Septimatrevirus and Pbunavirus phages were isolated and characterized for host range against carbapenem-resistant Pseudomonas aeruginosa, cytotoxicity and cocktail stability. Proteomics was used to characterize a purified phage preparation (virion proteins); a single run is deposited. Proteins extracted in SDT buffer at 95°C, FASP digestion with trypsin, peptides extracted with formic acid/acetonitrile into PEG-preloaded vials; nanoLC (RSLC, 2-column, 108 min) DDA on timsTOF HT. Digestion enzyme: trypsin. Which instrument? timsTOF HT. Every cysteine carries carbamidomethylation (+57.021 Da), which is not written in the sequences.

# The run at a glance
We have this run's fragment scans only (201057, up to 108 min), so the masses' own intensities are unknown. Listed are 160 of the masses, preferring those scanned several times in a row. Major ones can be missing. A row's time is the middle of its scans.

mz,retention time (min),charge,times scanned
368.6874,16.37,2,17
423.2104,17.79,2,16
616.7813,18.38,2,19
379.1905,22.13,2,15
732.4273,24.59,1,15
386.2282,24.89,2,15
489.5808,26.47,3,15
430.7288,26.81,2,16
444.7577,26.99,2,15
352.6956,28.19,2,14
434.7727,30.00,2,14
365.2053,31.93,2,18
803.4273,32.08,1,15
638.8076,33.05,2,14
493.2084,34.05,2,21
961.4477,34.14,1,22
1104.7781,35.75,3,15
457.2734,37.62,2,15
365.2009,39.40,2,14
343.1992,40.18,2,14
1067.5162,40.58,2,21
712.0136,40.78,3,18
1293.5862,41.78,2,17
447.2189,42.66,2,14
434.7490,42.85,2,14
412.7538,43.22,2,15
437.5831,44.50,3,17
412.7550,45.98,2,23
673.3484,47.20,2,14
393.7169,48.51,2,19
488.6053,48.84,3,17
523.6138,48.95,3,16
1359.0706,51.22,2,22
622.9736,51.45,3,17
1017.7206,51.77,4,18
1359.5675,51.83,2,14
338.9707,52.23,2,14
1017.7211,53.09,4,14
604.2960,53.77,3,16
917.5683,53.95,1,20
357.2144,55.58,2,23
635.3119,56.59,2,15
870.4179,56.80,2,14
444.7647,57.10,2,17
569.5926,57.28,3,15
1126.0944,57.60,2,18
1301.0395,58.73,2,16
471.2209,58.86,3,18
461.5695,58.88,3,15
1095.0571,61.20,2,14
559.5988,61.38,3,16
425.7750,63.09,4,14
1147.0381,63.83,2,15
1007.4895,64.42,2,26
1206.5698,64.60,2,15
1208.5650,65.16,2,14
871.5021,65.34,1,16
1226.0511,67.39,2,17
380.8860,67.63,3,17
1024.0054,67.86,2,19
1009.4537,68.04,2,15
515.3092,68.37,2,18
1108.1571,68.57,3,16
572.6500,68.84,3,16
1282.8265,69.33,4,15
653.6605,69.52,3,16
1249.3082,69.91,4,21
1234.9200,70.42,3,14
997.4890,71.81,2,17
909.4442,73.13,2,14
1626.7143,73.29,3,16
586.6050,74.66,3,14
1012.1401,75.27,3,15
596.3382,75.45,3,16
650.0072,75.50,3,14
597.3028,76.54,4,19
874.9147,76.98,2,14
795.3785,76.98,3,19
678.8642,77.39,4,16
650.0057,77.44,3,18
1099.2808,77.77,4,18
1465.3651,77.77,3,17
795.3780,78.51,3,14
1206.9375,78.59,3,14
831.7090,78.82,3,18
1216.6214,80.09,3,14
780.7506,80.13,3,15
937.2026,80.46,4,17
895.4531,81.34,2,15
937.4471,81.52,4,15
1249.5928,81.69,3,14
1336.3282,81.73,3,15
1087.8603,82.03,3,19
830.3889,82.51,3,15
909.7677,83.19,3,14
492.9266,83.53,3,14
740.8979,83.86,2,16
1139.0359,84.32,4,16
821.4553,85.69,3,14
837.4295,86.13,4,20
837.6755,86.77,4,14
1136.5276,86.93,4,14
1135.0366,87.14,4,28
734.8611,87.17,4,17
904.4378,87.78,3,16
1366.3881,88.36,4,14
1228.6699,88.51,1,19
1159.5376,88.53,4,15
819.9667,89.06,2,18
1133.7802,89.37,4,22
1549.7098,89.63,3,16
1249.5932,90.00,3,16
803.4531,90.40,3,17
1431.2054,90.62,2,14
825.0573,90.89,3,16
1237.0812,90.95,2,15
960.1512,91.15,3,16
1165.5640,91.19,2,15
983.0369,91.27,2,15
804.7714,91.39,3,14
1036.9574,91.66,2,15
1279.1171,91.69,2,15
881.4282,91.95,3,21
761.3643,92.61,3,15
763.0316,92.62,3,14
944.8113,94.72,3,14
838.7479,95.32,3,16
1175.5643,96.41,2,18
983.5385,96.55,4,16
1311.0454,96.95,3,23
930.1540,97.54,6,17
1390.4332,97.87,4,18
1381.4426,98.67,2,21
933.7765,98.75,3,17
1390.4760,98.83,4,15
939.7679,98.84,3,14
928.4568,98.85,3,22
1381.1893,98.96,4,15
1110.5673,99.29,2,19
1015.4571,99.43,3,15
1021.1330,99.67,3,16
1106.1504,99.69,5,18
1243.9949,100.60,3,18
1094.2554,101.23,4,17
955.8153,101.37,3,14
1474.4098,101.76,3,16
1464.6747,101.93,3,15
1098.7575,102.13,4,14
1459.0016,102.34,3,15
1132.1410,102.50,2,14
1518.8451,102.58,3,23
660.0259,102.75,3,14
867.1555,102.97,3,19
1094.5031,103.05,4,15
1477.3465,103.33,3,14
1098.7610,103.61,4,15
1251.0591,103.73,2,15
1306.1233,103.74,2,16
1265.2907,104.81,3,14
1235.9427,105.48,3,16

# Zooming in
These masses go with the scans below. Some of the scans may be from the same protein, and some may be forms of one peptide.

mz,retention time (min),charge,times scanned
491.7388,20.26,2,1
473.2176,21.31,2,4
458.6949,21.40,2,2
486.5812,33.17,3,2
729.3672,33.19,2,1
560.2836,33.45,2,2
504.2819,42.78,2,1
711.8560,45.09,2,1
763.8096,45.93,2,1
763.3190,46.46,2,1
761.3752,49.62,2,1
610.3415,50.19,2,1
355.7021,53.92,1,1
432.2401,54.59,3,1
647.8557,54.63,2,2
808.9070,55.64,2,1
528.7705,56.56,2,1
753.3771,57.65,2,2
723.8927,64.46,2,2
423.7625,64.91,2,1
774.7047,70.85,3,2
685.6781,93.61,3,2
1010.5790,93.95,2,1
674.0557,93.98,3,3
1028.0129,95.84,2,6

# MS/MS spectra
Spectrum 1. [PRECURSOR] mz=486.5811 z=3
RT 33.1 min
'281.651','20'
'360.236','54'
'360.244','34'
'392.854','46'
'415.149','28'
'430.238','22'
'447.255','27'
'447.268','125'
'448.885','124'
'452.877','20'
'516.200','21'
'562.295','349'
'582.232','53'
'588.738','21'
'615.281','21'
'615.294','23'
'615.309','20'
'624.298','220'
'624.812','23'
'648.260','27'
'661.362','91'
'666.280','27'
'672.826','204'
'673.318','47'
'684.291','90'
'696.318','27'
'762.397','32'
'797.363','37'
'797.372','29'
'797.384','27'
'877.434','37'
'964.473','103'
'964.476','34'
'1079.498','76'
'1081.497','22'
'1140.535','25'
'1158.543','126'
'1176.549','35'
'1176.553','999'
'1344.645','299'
Candidate: IPAPDSDTVDSGKR [very high]
Fragment annotation: 562.30 = y5, 1344.65 = y13, 624.30 = y12 2+, 672.83 = y13 2+, 1158.54 = y11-H2O, 447.27 = y4, 448.89 = y13 3+, 964.47 = y9, 661.36 = y6, 1079.50 = y10, 360.24 = y3, 392.85 = y11 3+, 877.43 = y8, 1176.55 = y11, 797.37 = b8, 415.15 = internal PDSD, 696.32 = b7, 615.29 = y12-H2O 2+, 430.24 = y4-NH3, 281.65 = y5 2+

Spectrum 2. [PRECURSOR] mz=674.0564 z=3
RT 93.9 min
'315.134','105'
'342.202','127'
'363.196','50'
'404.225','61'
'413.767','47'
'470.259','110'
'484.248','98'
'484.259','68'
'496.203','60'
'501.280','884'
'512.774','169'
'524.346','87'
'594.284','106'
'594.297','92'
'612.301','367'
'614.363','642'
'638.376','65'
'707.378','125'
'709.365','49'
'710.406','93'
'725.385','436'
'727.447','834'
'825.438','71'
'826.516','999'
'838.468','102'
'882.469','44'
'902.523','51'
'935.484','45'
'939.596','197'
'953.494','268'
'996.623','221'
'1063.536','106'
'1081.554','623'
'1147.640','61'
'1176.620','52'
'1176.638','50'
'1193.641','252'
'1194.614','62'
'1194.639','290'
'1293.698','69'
Candidate: QADPTVLLDAGIVILPQTR [very high]
Fragment annotation: 826.52 = y7, 501.28 = y4, 727.45 = y6, 614.36 = y5, 1081.55 = b11, 725.39 = b7, 612.30 = b6, 1194.64 = b12, 953.49 = b9, 996.62 = y9, 939.60 = y8, 342.20 = internal LLD, 707.38 = b7-H2O, 594.28 = b6-H2O, 1063.54 = b11-H2O, 315.13 = b3, 838.47 = b8, 484.25 = y4-NH3, 524.35 = internal PTVLL, 1293.70 = b13, 404.23 = y3, 496.20 = b5-NH3, 1176.62 = b12-H2O, 902.52 = y17-NH3 2+, 935.48 = b9-H2O

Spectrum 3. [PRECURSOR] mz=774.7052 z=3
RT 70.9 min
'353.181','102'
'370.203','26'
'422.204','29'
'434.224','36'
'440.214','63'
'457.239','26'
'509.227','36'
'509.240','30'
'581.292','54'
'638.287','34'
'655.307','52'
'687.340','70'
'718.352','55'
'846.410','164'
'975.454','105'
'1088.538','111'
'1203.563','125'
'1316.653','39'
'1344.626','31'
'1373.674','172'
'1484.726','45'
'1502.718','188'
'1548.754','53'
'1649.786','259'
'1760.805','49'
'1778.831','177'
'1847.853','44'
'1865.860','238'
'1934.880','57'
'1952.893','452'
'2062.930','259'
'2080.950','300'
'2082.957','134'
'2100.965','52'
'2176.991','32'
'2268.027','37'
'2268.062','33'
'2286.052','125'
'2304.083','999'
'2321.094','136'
Candidate: QLQSSEFEGLDLEAGHFTEGK [very high]
Fragment annotation: 1952.89 = y18, 2080.95 = y19, 2062.93 = y19-H2O, 1649.79 = y15, 1865.86 = y17, 1502.72 = y14, 1778.83 = y16, 1373.67 = y13, 846.41 = y8, 1203.56 = y11, 1088.54 = y10, 975.45 = y9, 353.18 = b3-NH3, 687.34 = y13 2+, 440.21 = b4-NH3, 1934.88 = y18-H2O, 718.35 = y6, 581.29 = y5, 655.31 = b6-H2O, 2100.97 = b19-H2O, 1760.81 = y16-H2O, 1847.85 = y17-H2O, 1316.65 = y12, 434.22 = y4, 2176.99 = y20-NH3, 457.24 = b4, 370.20 = b3

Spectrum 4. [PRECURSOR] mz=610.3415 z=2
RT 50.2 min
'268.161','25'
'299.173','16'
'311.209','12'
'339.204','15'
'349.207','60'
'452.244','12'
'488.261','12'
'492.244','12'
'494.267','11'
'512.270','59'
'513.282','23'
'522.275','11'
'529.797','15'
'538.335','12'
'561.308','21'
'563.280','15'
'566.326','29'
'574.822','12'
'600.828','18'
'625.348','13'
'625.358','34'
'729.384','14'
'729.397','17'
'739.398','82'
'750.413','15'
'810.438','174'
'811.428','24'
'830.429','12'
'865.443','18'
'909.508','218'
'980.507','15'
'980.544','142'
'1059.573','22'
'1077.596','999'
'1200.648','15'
Candidate: AAPAVANLYTTK [very high]
Fragment annotation: 1077.60 = y10, 909.51 = y8, 810.44 = y7, 980.54 = y9, 739.40 = y6, 349.21 = y3, 512.27 = y4, 625.36 = y5, 1059.57 = y10-H2O, 299.17 = internal ANL, 339.20 = internal APAV, 574.82 = y11 2+, 492.24 = internal NLYT, 494.27 = y4-H2O

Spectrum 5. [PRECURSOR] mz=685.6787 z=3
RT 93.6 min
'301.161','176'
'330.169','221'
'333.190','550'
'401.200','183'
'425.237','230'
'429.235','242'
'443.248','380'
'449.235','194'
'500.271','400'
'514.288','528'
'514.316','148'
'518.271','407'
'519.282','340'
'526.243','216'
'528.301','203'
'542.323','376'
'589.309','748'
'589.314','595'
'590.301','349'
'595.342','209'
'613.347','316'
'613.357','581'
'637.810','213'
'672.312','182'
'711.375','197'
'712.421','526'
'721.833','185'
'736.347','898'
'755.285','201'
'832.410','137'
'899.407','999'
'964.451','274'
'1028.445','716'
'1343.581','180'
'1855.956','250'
Candidate: AVTDLLVSDLEYM(ox)AGQWK [very high]
Fragment annotation: 899.41 = y7, 736.35 = y6, 589.31 = y5, 1028.45 = y8, 613.36 = b6, 333.19 = y2, 712.42 = b7, 518.27 = y4, 500.27 = b5, 443.25 = internal TDLL, 964.45 = y8-CH4SO, 429.24 = internal VTDL, 595.34 = b6-H2O, 721.83 = y12 2+, 672.31 = y11 2+, 1343.58 = y11

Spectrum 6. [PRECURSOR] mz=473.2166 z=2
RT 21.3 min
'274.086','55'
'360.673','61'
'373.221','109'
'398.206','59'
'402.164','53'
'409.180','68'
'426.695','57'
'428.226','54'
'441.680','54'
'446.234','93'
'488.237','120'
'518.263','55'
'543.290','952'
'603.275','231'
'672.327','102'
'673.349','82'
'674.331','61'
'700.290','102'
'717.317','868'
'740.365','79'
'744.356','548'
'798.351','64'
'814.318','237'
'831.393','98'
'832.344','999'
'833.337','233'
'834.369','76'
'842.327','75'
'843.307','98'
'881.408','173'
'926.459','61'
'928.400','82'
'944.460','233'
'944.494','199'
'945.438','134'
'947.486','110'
Candidate: IDNDDTPR [very high]
Fragment annotation: 832.34 = y7, 717.32 = y6, 603.28 = y5, 373.22 = y3, 700.29 = y6-NH3

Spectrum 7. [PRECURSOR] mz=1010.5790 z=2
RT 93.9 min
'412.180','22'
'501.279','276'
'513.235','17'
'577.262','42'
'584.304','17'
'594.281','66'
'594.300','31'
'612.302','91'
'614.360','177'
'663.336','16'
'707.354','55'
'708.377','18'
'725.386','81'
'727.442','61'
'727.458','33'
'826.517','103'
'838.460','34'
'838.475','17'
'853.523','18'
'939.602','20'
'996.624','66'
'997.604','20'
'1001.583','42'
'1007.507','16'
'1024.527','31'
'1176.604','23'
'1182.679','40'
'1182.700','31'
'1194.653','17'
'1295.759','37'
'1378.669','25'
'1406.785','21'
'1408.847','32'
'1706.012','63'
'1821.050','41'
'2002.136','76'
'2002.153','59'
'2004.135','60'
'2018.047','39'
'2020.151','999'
The same neutral mass as scan 2, at another charge and at about the same time. Recurring here: scan 2's b8, b12, y4, y5, y6, y7, y8 and y9.
Candidate: QADPTVLLDAGIVILPQTR [very high]
Fragment annotation: 2020.15 = precursor, 501.28 = y4, 614.36 = y5, 826.52 = y7, 612.30 = b6, 725.39 = b7, 594.28 = b6-H2O, 996.62 = y9, 1706.01 = y16, 727.44 = y6, 1001.58 = precursor-H2O 2+, 1821.05 = y17, 1182.68 = y11, 1295.76 = y12, 838.46 = b8, 1408.85 = y13, 1024.53 = b10, 1176.60 = b12-H2O, 412.18 = b4, 1406.79 = b14, 939.60 = y8, 853.52 = y16 2+, 513.24 = b5, 584.30 = a6, 1194.65 = b12, 1007.51 = b10-NH3

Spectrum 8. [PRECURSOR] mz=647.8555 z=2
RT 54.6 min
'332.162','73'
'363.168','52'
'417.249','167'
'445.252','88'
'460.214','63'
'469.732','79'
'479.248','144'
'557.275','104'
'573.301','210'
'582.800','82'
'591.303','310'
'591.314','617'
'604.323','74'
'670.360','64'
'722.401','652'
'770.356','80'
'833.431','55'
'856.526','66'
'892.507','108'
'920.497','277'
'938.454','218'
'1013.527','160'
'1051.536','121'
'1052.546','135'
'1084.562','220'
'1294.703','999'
Candidate: LPAYQPIHMPK [very high]
Fragment annotation: 1294.70 = precursor, 722.40 = y6, 591.31 = y10 2+, 920.50 = b8, 1084.56 = y9, 573.30 = b5, 417.25 = a4, 1013.53 = y8, 1052.55 = b9 isotope, 1051.54 = b9, 892.51 = a8, 557.28 = internal PAYQP, 445.25 = b4, 582.80 = y10-NH3 2+, 332.16 = internal PAY, 670.36 = b6, 833.43 = y7-NH3, 363.17 = internal AYQ

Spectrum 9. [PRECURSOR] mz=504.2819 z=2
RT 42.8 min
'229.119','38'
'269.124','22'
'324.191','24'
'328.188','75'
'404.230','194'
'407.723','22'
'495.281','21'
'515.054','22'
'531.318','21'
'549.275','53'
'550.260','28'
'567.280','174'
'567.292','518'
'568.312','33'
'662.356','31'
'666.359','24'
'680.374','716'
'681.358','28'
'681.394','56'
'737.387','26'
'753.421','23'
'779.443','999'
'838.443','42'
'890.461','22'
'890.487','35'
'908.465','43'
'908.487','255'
Candidate: VEVLYTQR [very high]
Fragment annotation: 779.44 = y6, 680.37 = y5, 567.29 = y4, 908.49 = y7, 404.23 = y3, 328.19 = b3, 549.28 = y4-H2O, 229.12 = b2, 550.26 = y4-NH3, 495.28 = precursor-H2O 2+

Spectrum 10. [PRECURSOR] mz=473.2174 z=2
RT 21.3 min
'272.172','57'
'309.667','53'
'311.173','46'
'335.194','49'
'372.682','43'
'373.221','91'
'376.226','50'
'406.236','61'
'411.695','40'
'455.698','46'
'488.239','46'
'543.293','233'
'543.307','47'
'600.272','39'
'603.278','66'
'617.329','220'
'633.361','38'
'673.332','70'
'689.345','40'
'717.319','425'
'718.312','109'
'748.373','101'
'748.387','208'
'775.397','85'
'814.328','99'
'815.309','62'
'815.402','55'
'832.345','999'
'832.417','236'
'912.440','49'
Same precursor as scan 6 and at about the same time. Recurring here: that scan's y3, y5, y6 and y7.
Candidate: IDNDDTPR [very high]
Fragment annotation: 832.35 = y7, 717.32 = y6, 814.33 = y7-H2O, 373.22 = y3, 603.28 = y5, 815.31 = y7-NH3, 272.17 = y2

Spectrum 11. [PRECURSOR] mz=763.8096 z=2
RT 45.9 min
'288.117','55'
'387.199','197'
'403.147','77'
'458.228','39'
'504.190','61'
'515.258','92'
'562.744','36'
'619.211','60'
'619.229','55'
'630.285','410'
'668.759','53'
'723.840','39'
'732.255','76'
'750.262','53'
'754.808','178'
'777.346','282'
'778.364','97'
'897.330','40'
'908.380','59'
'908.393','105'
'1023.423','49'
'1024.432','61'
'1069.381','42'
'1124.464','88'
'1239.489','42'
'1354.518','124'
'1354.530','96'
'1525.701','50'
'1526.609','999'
Candidate: TADDTDMFN(deam)GAPDR [very high]
Fragment annotation: 1526.61 = precursor, 630.29 = y6, 777.35 = y7, 387.20 = y3, 754.81 = precursor-H2O 2+, 1354.52 = y12, 908.39 = y8, 515.26 = y5, 1124.46 = y10, 403.15 = b4, 732.26 = b7-H2O, 504.19 = b5, 1024.43 = y9 isotope, 288.12 = b3, 619.23 = b6, 750.26 = b7, 668.76 = y12-H2O 2+, 1023.42 = y9, 1239.49 = y11, 1069.38 = b10, 897.33 = b8, 458.23 = y4, 562.74 = y10 2+

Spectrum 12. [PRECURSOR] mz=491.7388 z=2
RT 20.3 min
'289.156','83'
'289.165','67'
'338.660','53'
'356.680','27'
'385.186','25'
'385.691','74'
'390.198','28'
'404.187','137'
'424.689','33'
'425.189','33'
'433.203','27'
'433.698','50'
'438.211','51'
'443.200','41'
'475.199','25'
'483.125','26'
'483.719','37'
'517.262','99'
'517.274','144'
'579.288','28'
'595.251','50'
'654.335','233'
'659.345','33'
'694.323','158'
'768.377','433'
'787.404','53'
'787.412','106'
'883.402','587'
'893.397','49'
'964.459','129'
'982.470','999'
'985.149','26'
Candidate: VDGGHLDNR [very high]
Fragment annotation: 982.47 = precursor, 883.40 = y8, 768.38 = y7, 654.34 = y5, 694.32 = b7, 517.27 = y4, 404.19 = y3, 289.17 = y2, 338.66 = b7-H2O 2+, 433.70 = y8-NH3 2+, 579.29 = b6, 433.20 = y8-H2O 2+

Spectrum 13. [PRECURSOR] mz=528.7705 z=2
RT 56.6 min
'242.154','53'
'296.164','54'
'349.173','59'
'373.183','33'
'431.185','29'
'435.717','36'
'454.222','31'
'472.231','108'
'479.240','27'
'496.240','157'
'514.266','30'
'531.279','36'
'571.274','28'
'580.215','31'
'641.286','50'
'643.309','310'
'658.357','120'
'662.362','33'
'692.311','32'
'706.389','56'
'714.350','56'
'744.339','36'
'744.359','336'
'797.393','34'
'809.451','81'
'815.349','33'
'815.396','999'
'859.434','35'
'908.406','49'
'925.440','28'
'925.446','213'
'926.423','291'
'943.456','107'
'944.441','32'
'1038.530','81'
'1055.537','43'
Candidate: LQATFFDSK [very high]
Fragment annotation: 815.40 = y7, 744.36 = y6, 643.31 = y5, 926.42 = y8-NH3, 496.24 = y4, 472.23 = y8 2+, 943.46 = y8, 349.17 = y3, 296.16 = b3-NH3, 797.39 = y7-H2O, 925.44 = y8-H2O

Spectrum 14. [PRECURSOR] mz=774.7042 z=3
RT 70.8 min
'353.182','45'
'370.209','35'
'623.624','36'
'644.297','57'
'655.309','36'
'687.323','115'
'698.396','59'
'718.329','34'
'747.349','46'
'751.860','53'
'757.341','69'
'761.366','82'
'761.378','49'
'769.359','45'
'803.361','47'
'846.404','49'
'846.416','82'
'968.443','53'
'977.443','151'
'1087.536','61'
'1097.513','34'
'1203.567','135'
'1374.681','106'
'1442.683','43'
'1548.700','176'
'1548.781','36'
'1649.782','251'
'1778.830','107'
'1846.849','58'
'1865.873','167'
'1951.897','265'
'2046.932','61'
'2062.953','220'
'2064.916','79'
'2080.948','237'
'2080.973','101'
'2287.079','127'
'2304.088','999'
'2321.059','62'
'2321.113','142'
Same precursor as scan 3 and at about the same time. The peaks in common include that scan's b3, y8, y11, y15, y16, y17 and y19.
Candidate: QLQSSEFEGLDLEAGHFTEGK [high]
Fragment annotation: 1649.78 = y15, 2080.95 = y19, 2062.95 = y19-H2O, 1865.87 = y17, 1203.57 = y11, 1778.83 = y16, 846.42 = y8, 751.86 = y14 2+, 968.44 = y18-NH3 2+, 803.36 = b7-NH3, 353.18 = b3-NH3, 655.31 = b6-H2O, 370.21 = b3, 1097.51 = y20 2+

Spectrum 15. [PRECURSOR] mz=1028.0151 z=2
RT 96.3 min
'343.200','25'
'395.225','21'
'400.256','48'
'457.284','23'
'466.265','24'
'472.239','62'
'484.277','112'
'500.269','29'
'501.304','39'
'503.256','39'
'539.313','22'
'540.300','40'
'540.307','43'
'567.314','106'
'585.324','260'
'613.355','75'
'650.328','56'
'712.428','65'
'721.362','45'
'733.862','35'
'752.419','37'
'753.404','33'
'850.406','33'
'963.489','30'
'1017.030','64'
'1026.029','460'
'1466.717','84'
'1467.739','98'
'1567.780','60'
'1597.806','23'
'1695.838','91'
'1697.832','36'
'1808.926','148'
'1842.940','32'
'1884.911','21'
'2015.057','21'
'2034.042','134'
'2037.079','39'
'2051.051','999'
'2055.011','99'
The same neutral mass as scan 5, in a different charge state, but 3 min later. Shared peaks include scan 5's b5, b6 and b7.
Candidate: AVTDLLVSDLEYM(ox)AGQWK [high]
Fragment annotation: 2055.01 = precursor, 1466.72 = b13, 613.36 = b6, 712.43 = b7, 500.27 = b5, 1884.91 = y16

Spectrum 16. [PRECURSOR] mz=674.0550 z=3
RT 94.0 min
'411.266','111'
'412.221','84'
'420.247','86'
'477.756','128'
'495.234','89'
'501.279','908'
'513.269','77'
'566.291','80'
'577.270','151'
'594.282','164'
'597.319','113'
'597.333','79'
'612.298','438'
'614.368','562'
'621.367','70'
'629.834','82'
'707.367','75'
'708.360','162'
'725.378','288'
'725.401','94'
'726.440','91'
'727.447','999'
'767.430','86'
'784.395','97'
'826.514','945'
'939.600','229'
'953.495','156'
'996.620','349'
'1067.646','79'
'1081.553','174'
The same neutral mass as scan 7, in a different charge state and at about the same time. The peaks in common include that scan's b6, b7, y4, y5, y6, y7, y8 and y9.
Candidate: QADPTVLLDAGIVILPQTR [very high]
Fragment annotation: 727.45 = y6, 826.51 = y7, 501.28 = y4, 614.37 = y5, 612.30 = b6, 996.62 = y9, 725.38 = b7, 939.60 = y8, 1081.55 = b11, 708.36 = b7-NH3, 953.50 = b9, 597.33 = y5-NH3, 707.37 = b7-H2O

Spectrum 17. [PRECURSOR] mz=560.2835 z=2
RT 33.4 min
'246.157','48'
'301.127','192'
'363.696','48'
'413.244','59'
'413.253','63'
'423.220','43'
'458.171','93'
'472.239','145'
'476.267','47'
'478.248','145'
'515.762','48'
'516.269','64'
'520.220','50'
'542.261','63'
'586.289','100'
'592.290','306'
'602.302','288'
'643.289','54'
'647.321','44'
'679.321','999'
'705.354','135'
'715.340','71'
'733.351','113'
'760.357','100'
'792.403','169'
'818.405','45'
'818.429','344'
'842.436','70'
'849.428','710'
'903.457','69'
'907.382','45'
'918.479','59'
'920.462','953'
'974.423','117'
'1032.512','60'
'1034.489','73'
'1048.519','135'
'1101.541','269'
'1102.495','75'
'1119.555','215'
Candidate: AQAGISSMQAR [very high]
Fragment annotation: 679.32 = y6, 920.46 = y9, 849.43 = y8, 592.29 = y5, 1119.56 = precursor, 792.40 = y7, 1048.52 = y10, 515.76 = y10-H2O 2+, 246.16 = y2

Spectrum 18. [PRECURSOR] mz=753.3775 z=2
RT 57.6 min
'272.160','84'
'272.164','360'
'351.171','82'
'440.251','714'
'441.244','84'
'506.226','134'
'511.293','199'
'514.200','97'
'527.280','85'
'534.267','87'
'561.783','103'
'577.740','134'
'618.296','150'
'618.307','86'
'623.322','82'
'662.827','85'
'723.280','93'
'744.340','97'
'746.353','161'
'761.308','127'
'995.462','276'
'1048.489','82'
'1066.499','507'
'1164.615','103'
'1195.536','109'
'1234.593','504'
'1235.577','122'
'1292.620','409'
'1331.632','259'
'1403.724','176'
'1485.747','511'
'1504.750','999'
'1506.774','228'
Candidate: LHAMGLDEQAPAPVG [high]
Fragment annotation: 440.25 = y5, 1066.50 = b10, 1234.59 = b12, 995.46 = b9, 1331.63 = b13, 511.29 = y6, 272.16 = y3, 623.32 = b6, 1048.49 = b10-H2O

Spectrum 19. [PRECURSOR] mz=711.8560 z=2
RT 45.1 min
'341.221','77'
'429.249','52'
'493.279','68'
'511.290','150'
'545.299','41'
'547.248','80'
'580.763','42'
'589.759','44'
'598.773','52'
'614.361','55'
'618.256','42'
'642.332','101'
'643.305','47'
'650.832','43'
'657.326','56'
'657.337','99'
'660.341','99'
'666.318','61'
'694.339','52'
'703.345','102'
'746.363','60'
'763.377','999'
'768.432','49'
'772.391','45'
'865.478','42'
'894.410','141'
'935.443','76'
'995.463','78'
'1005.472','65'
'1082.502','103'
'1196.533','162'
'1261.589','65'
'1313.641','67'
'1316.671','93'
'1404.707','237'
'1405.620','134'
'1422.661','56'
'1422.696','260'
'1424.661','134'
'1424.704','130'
Candidate: LINSTMPGGGYANK [high]
Fragment annotation: 763.38 = y8, 1196.53 = y12, 511.29 = b5-H2O, 894.41 = y9, 1082.50 = y11, 703.35 = precursor-NH3 2+, 642.33 = b6-H2O, 660.34 = b6, 995.46 = y10, 341.22 = b3, 666.32 = y7, 598.77 = y12 2+, 643.31 = b6-NH3, 589.76 = y12-H2O 2+

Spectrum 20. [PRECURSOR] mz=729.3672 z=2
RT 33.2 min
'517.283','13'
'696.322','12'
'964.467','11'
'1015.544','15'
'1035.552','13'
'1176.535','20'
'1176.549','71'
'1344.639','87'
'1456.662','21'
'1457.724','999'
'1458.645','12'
The same neutral mass as scan 1, in a different charge state and at about the same time. The peaks in common include scan 1's b7, y9, y11 and y13.
Candidate: IPAPDSDTVDSGKR [high]
Fragment annotation: 1457.72 = precursor, 1344.64 = y13, 1176.55 = y11, 696.32 = b7, 964.47 = y9

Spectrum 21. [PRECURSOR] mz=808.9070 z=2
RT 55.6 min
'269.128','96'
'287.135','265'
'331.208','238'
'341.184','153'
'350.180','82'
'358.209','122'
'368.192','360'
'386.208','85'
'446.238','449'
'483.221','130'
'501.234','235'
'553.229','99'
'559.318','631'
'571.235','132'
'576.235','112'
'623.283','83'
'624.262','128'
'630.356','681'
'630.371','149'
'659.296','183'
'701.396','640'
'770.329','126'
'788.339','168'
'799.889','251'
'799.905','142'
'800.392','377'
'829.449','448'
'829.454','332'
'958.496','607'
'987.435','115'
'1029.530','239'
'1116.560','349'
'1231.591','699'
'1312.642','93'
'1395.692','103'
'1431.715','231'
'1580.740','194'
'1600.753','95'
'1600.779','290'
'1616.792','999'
Candidate: ANTVDSAEQAALDGVR [high]
Fragment annotation: 1616.79 = precursor, 1231.59 = y12, 630.36 = y6, 701.40 = y7, 559.32 = y5, 958.50 = y9, 446.24 = y4, 800.39 = precursor-NH3 2+, 368.19 = b4-H2O, 1116.56 = y11, 829.45 = y8, 287.14 = b3, 799.89 = precursor-H2O 2+, 1029.53 = y10, 331.21 = y3, 501.23 = b5, 1431.72 = y14, 659.30 = b7, 788.34 = b8, 571.24 = b6-NH3, 483.22 = b5-H2O, 770.33 = b8-H2O, 358.21 = a4, 987.44 = b10, 269.13 = b3-H2O, 1312.64 = y13-H2O, 386.21 = b4

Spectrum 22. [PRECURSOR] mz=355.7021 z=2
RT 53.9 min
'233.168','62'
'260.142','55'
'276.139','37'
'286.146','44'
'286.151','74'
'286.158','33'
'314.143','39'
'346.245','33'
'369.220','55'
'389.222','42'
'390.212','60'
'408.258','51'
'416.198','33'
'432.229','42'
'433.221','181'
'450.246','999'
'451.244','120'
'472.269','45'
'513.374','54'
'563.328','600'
Candidate: no confident match

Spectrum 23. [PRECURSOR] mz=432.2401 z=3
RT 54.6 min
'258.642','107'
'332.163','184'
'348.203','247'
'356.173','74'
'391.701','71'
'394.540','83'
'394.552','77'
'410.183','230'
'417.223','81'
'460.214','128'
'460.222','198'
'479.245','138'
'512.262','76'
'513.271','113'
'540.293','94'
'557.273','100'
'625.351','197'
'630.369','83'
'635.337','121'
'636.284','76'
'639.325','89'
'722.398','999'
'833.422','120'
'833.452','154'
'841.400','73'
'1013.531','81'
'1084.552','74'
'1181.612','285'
Same neutral mass as scan 8, in a different charge state and at about the same time. Shared peaks include scan 8's y6, y8 and y9.
Candidate: LPAYQPIHMPK [very high]
Fragment annotation: 722.40 = y6, 1181.61 = y10, 348.20 = internal PIH, 625.35 = y5, 479.25 = internal PIHM, 460.21 = internal PAYQ, 833.42 = y7-NH3, 557.27 = internal PAYQP, 394.54 = y10 3+, 417.22 = y7-NH3 2+, 1013.53 = y8, 512.26 = y4, 1084.55 = y9

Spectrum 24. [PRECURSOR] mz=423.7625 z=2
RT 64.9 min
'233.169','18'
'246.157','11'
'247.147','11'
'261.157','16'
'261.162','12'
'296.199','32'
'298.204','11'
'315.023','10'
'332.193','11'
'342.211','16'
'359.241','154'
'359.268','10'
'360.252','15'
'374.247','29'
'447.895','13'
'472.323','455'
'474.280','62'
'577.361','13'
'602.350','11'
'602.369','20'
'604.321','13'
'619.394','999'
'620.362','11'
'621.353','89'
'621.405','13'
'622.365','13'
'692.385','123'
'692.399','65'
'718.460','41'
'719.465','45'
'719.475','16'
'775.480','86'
Candidate: AGVFLLAR [very high]
Fragment annotation: 619.39 = y5, 472.32 = y4, 359.24 = y3, 775.48 = y7, 718.46 = y6, 374.25 = internal FLL, 602.37 = y5-NH3, 342.21 = y3-NH3, 261.16 = internal FL, 246.16 = y2

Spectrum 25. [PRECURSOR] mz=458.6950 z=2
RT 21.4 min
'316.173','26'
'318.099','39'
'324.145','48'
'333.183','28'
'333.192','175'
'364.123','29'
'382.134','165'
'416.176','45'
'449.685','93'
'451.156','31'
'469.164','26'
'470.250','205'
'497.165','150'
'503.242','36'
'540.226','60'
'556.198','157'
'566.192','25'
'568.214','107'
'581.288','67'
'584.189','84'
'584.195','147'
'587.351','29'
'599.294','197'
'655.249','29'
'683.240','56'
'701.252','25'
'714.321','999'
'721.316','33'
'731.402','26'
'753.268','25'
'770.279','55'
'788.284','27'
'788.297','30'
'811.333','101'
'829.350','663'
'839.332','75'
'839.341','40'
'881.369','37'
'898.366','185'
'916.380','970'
Candidate: SDDEHWK [very high]
Fragment annotation: 714.32 = y5, 916.38 = precursor, 829.35 = y6, 470.25 = y3, 599.29 = y4, 333.19 = y2, 382.13 = internal DEH, 556.20 = a5, 497.17 = internal DDEH, 584.20 = b5, 568.21 = internal DEHW, 811.33 = y6-H2O, 449.69 = precursor-H2O 2+, 581.29 = y4-H2O, 770.28 = b6, 324.15 = internal HW, 364.12 = internal DEH-H2O

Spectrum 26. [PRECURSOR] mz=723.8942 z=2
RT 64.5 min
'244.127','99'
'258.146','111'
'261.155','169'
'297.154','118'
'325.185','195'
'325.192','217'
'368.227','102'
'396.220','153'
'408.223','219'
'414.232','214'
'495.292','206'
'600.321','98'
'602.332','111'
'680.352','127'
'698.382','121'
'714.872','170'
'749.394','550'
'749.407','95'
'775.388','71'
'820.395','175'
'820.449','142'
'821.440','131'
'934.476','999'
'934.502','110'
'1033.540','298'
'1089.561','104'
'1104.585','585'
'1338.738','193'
Candidate: GVSVAVNANNLFNK [very high]
Fragment annotation: 934.48 = y8, 1104.59 = y10, 749.39 = y6, 1033.54 = y9, 408.22 = y3, 414.23 = b5, 495.29 = b6-H2O, 325.19 = b4-H2O, 714.87 = precursor-H2O 2+, 261.16 = y2, 396.22 = b5-H2O, 698.38 = b8, 258.15 = internal SVA, 602.33 = y11 2+, 244.13 = b3

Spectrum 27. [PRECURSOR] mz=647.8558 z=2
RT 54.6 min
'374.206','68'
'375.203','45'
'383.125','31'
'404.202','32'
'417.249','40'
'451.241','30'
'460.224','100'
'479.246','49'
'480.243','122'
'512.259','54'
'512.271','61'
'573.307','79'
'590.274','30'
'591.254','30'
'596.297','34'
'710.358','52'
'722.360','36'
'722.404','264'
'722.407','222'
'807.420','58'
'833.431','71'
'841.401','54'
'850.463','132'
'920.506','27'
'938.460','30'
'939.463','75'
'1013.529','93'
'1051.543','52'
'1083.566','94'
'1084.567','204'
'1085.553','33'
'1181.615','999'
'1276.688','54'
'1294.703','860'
The same precursor as scan 8 and at about the same time. The peaks in common include scan 8's b5, b8, b9, y6, y8 and y9.
Candidate: LPAYQPIHMPK [very high]
Fragment annotation: 1181.62 = y10, 1294.70 = precursor, 722.40 = y6, 1084.57 = y9, 850.46 = y7, 460.22 = internal PAYQ, 1013.53 = y8, 573.31 = b5, 833.43 = y7-NH3, 512.27 = y4, 1051.54 = b9, 479.25 = internal PIHM, 375.20 = y3, 920.51 = b8

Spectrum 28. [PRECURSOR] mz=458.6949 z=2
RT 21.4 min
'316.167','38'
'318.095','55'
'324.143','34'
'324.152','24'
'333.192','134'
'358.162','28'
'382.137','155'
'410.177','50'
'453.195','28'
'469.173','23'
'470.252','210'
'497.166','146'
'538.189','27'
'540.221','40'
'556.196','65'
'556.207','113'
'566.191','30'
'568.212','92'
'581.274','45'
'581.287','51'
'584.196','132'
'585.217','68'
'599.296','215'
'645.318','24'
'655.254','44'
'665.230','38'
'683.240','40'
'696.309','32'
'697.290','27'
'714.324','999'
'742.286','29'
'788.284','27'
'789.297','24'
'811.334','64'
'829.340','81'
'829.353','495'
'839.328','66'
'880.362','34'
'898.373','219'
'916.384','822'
Same precursor as scan 25 and at about the same time. Shared peaks include that scan's b5, y2, y3, y4, y5 and y6.
Candidate: SDDEHWK [very high]
Fragment annotation: 714.32 = y5, 916.38 = precursor, 829.35 = y6, 599.30 = y4, 470.25 = y3, 382.14 = internal DEH, 497.17 = internal DDEH, 333.19 = y2, 584.20 = b5, 811.33 = y6-H2O, 318.10 = b3, 581.29 = y4-H2O, 316.17 = y2-NH3, 696.31 = y5-H2O, 566.19 = b5-H2O, 697.29 = y5-NH3

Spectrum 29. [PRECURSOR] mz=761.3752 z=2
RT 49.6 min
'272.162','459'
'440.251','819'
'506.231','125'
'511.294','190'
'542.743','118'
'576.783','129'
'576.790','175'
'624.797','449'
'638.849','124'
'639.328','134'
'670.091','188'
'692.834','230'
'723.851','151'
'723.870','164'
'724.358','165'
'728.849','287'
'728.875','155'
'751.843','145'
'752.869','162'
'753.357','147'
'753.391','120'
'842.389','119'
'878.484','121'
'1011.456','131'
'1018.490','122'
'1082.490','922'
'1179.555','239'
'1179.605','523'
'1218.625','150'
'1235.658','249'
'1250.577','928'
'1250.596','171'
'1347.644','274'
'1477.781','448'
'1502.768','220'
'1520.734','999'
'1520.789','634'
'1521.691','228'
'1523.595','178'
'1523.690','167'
Relative to scan 18, the neutral mass is about 16.00 Da heavier. The peaks in common include that scan's y3, y5 and y6. Moved by the same mass: scan 18's b6 to 639.33, b9 to 1011.46, b10 to 1082.49, b12 to 1250.58, b13 to 1347.64.
Candidate: LHAM(ox)GLDEQAPAPVG [very high]
Fragment annotation: 1250.58 = b12, 1082.49 = b10, 440.25 = y5, 272.16 = y3, 1347.64 = b13, 1179.56 = b11, 511.29 = y6, 724.36 = b14 2+ isotope, 752.87 = precursor-NH3 2+, 723.85 = b14 2+, 639.33 = b6, 1011.46 = b9, 506.23 = b9 2+, 1018.49 = b10-CH4SO

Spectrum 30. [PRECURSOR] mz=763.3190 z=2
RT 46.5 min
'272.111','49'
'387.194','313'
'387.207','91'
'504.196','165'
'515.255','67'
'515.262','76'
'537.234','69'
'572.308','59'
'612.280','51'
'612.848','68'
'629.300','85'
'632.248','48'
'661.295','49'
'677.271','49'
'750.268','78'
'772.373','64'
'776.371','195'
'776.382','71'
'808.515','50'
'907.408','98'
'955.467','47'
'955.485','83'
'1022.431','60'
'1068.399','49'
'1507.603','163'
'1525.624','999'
Relative to scan 11, the neutral mass is about 0.98 Da lighter. The peaks in common include that scan's b5, b7, y3 and y5. Shifted by that mass: scan 11's b10 to 1068.40, y6 to 629.30, y7 to 776.37, y8 to 907.41, y9 to 1022.43.
Candidate: TADDTDMFNGAPDR [very high]
Fragment annotation: 1525.62 = precursor, 387.19 = y3, 776.37 = y7, 504.20 = b5, 907.41 = y8, 629.30 = y6, 750.27 = b7, 515.26 = y5, 1022.43 = y9, 612.28 = y6-NH3, 677.27 = y12 2+, 1068.40 = b10

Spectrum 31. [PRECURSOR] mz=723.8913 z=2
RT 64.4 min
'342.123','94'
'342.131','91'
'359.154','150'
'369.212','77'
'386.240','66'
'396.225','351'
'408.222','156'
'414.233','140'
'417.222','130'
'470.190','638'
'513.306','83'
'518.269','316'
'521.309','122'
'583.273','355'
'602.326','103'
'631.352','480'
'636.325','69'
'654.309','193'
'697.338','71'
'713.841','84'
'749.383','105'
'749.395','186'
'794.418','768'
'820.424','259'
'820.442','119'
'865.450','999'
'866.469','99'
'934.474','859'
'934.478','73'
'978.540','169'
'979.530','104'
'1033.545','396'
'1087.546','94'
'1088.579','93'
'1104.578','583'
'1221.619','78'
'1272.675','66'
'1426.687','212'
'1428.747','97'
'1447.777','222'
The same precursor as scan 26 and at about the same time. Shared peaks include that scan's b5, y3, y6, y8, y9, y10 and y11 2+.
Candidate: GVSVAVNANNLFNK [very high]
Fragment annotation: 934.47 = y8, 794.42 = b9-H2O, 1104.58 = y10, 1033.55 = y9, 396.23 = b5-H2O, 820.42 = y7, 749.40 = y6, 408.22 = y3, 414.23 = b5, 521.31 = y4, 602.33 = y11 2+, 1087.55 = y10-NH3, 513.31 = b6, 1272.68 = y12-H2O, 386.24 = a5

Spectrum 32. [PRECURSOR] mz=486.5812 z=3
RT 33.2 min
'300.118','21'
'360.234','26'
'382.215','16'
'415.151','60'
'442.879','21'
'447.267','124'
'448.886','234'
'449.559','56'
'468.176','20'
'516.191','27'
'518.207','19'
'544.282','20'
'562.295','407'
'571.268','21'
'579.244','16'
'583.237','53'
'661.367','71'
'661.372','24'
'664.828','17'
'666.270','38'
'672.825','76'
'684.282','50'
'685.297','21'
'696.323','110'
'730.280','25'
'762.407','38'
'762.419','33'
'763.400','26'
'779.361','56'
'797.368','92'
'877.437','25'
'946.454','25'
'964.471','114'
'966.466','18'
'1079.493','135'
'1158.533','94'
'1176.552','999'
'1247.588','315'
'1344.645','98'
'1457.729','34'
The same precursor as scan 1 and at about the same time. The peaks in common include that scan's y6, y8, y9, y10, y11, y13, y13 2+ and y13 3+.
Candidate: IPAPDSDTVDSGKR [very high]
Fragment annotation: 1176.55 = y11, 562.30 = y5, 1247.59 = y12, 448.89 = y13 3+, 1079.49 = y10, 447.27 = y4, 964.47 = y9, 696.32 = b7, 1344.65 = y13, 1158.53 = y11-H2O, 797.37 = b8, 672.83 = y13 2+, 661.37 = y6, 779.36 = b8-H2O, 583.24 = internal PAPDSD, 762.41 = y7, 1457.73 = precursor, 516.19 = internal PDSDT, 360.23 = y3, 877.44 = y8, 946.45 = y9-H2O, 300.12 = internal PDS, 544.28 = y5-H2O

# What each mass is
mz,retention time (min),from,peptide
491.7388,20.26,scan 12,VDGGHLDNR
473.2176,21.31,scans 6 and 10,IDNDDTPR
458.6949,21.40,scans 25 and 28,SDDEHWK
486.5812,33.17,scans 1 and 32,IPAPDSDTVDSGKR
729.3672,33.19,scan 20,IPAPDSDTVDSGKR
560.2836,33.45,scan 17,AQAGISSMQAR
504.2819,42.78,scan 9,VEVLYTQR
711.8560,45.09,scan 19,LINSTMPGGGYANK
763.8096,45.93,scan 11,TADDTDMFN(deam)GAPDR
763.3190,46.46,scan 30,TADDTDMFNGAPDR
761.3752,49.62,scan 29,LHAM(ox)GLDEQAPAPVG
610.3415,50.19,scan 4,AAPAVANLYTTK
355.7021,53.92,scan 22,not assigned
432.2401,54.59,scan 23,LPAYQPIHMPK
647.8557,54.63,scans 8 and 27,LPAYQPIHMPK
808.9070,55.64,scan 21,ANTVDSAEQAALDGVR
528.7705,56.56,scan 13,LQATFFDSK
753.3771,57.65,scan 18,LHAMGLDEQAPAPVG
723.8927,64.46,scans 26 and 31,GVSVAVNANNLFNK
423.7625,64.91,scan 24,AGVFLLAR
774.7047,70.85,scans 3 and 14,QLQSSEFEGLDLEAGHFTEGK
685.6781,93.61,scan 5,AVTDLLVSDLEYM(ox)AGQWK
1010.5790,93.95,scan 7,QADPTVLLDAGIVILPQTR
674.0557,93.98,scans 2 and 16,QADPTVLLDAGIVILPQTR
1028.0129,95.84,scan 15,AVTDLLVSDLEYM(ox)AGQWK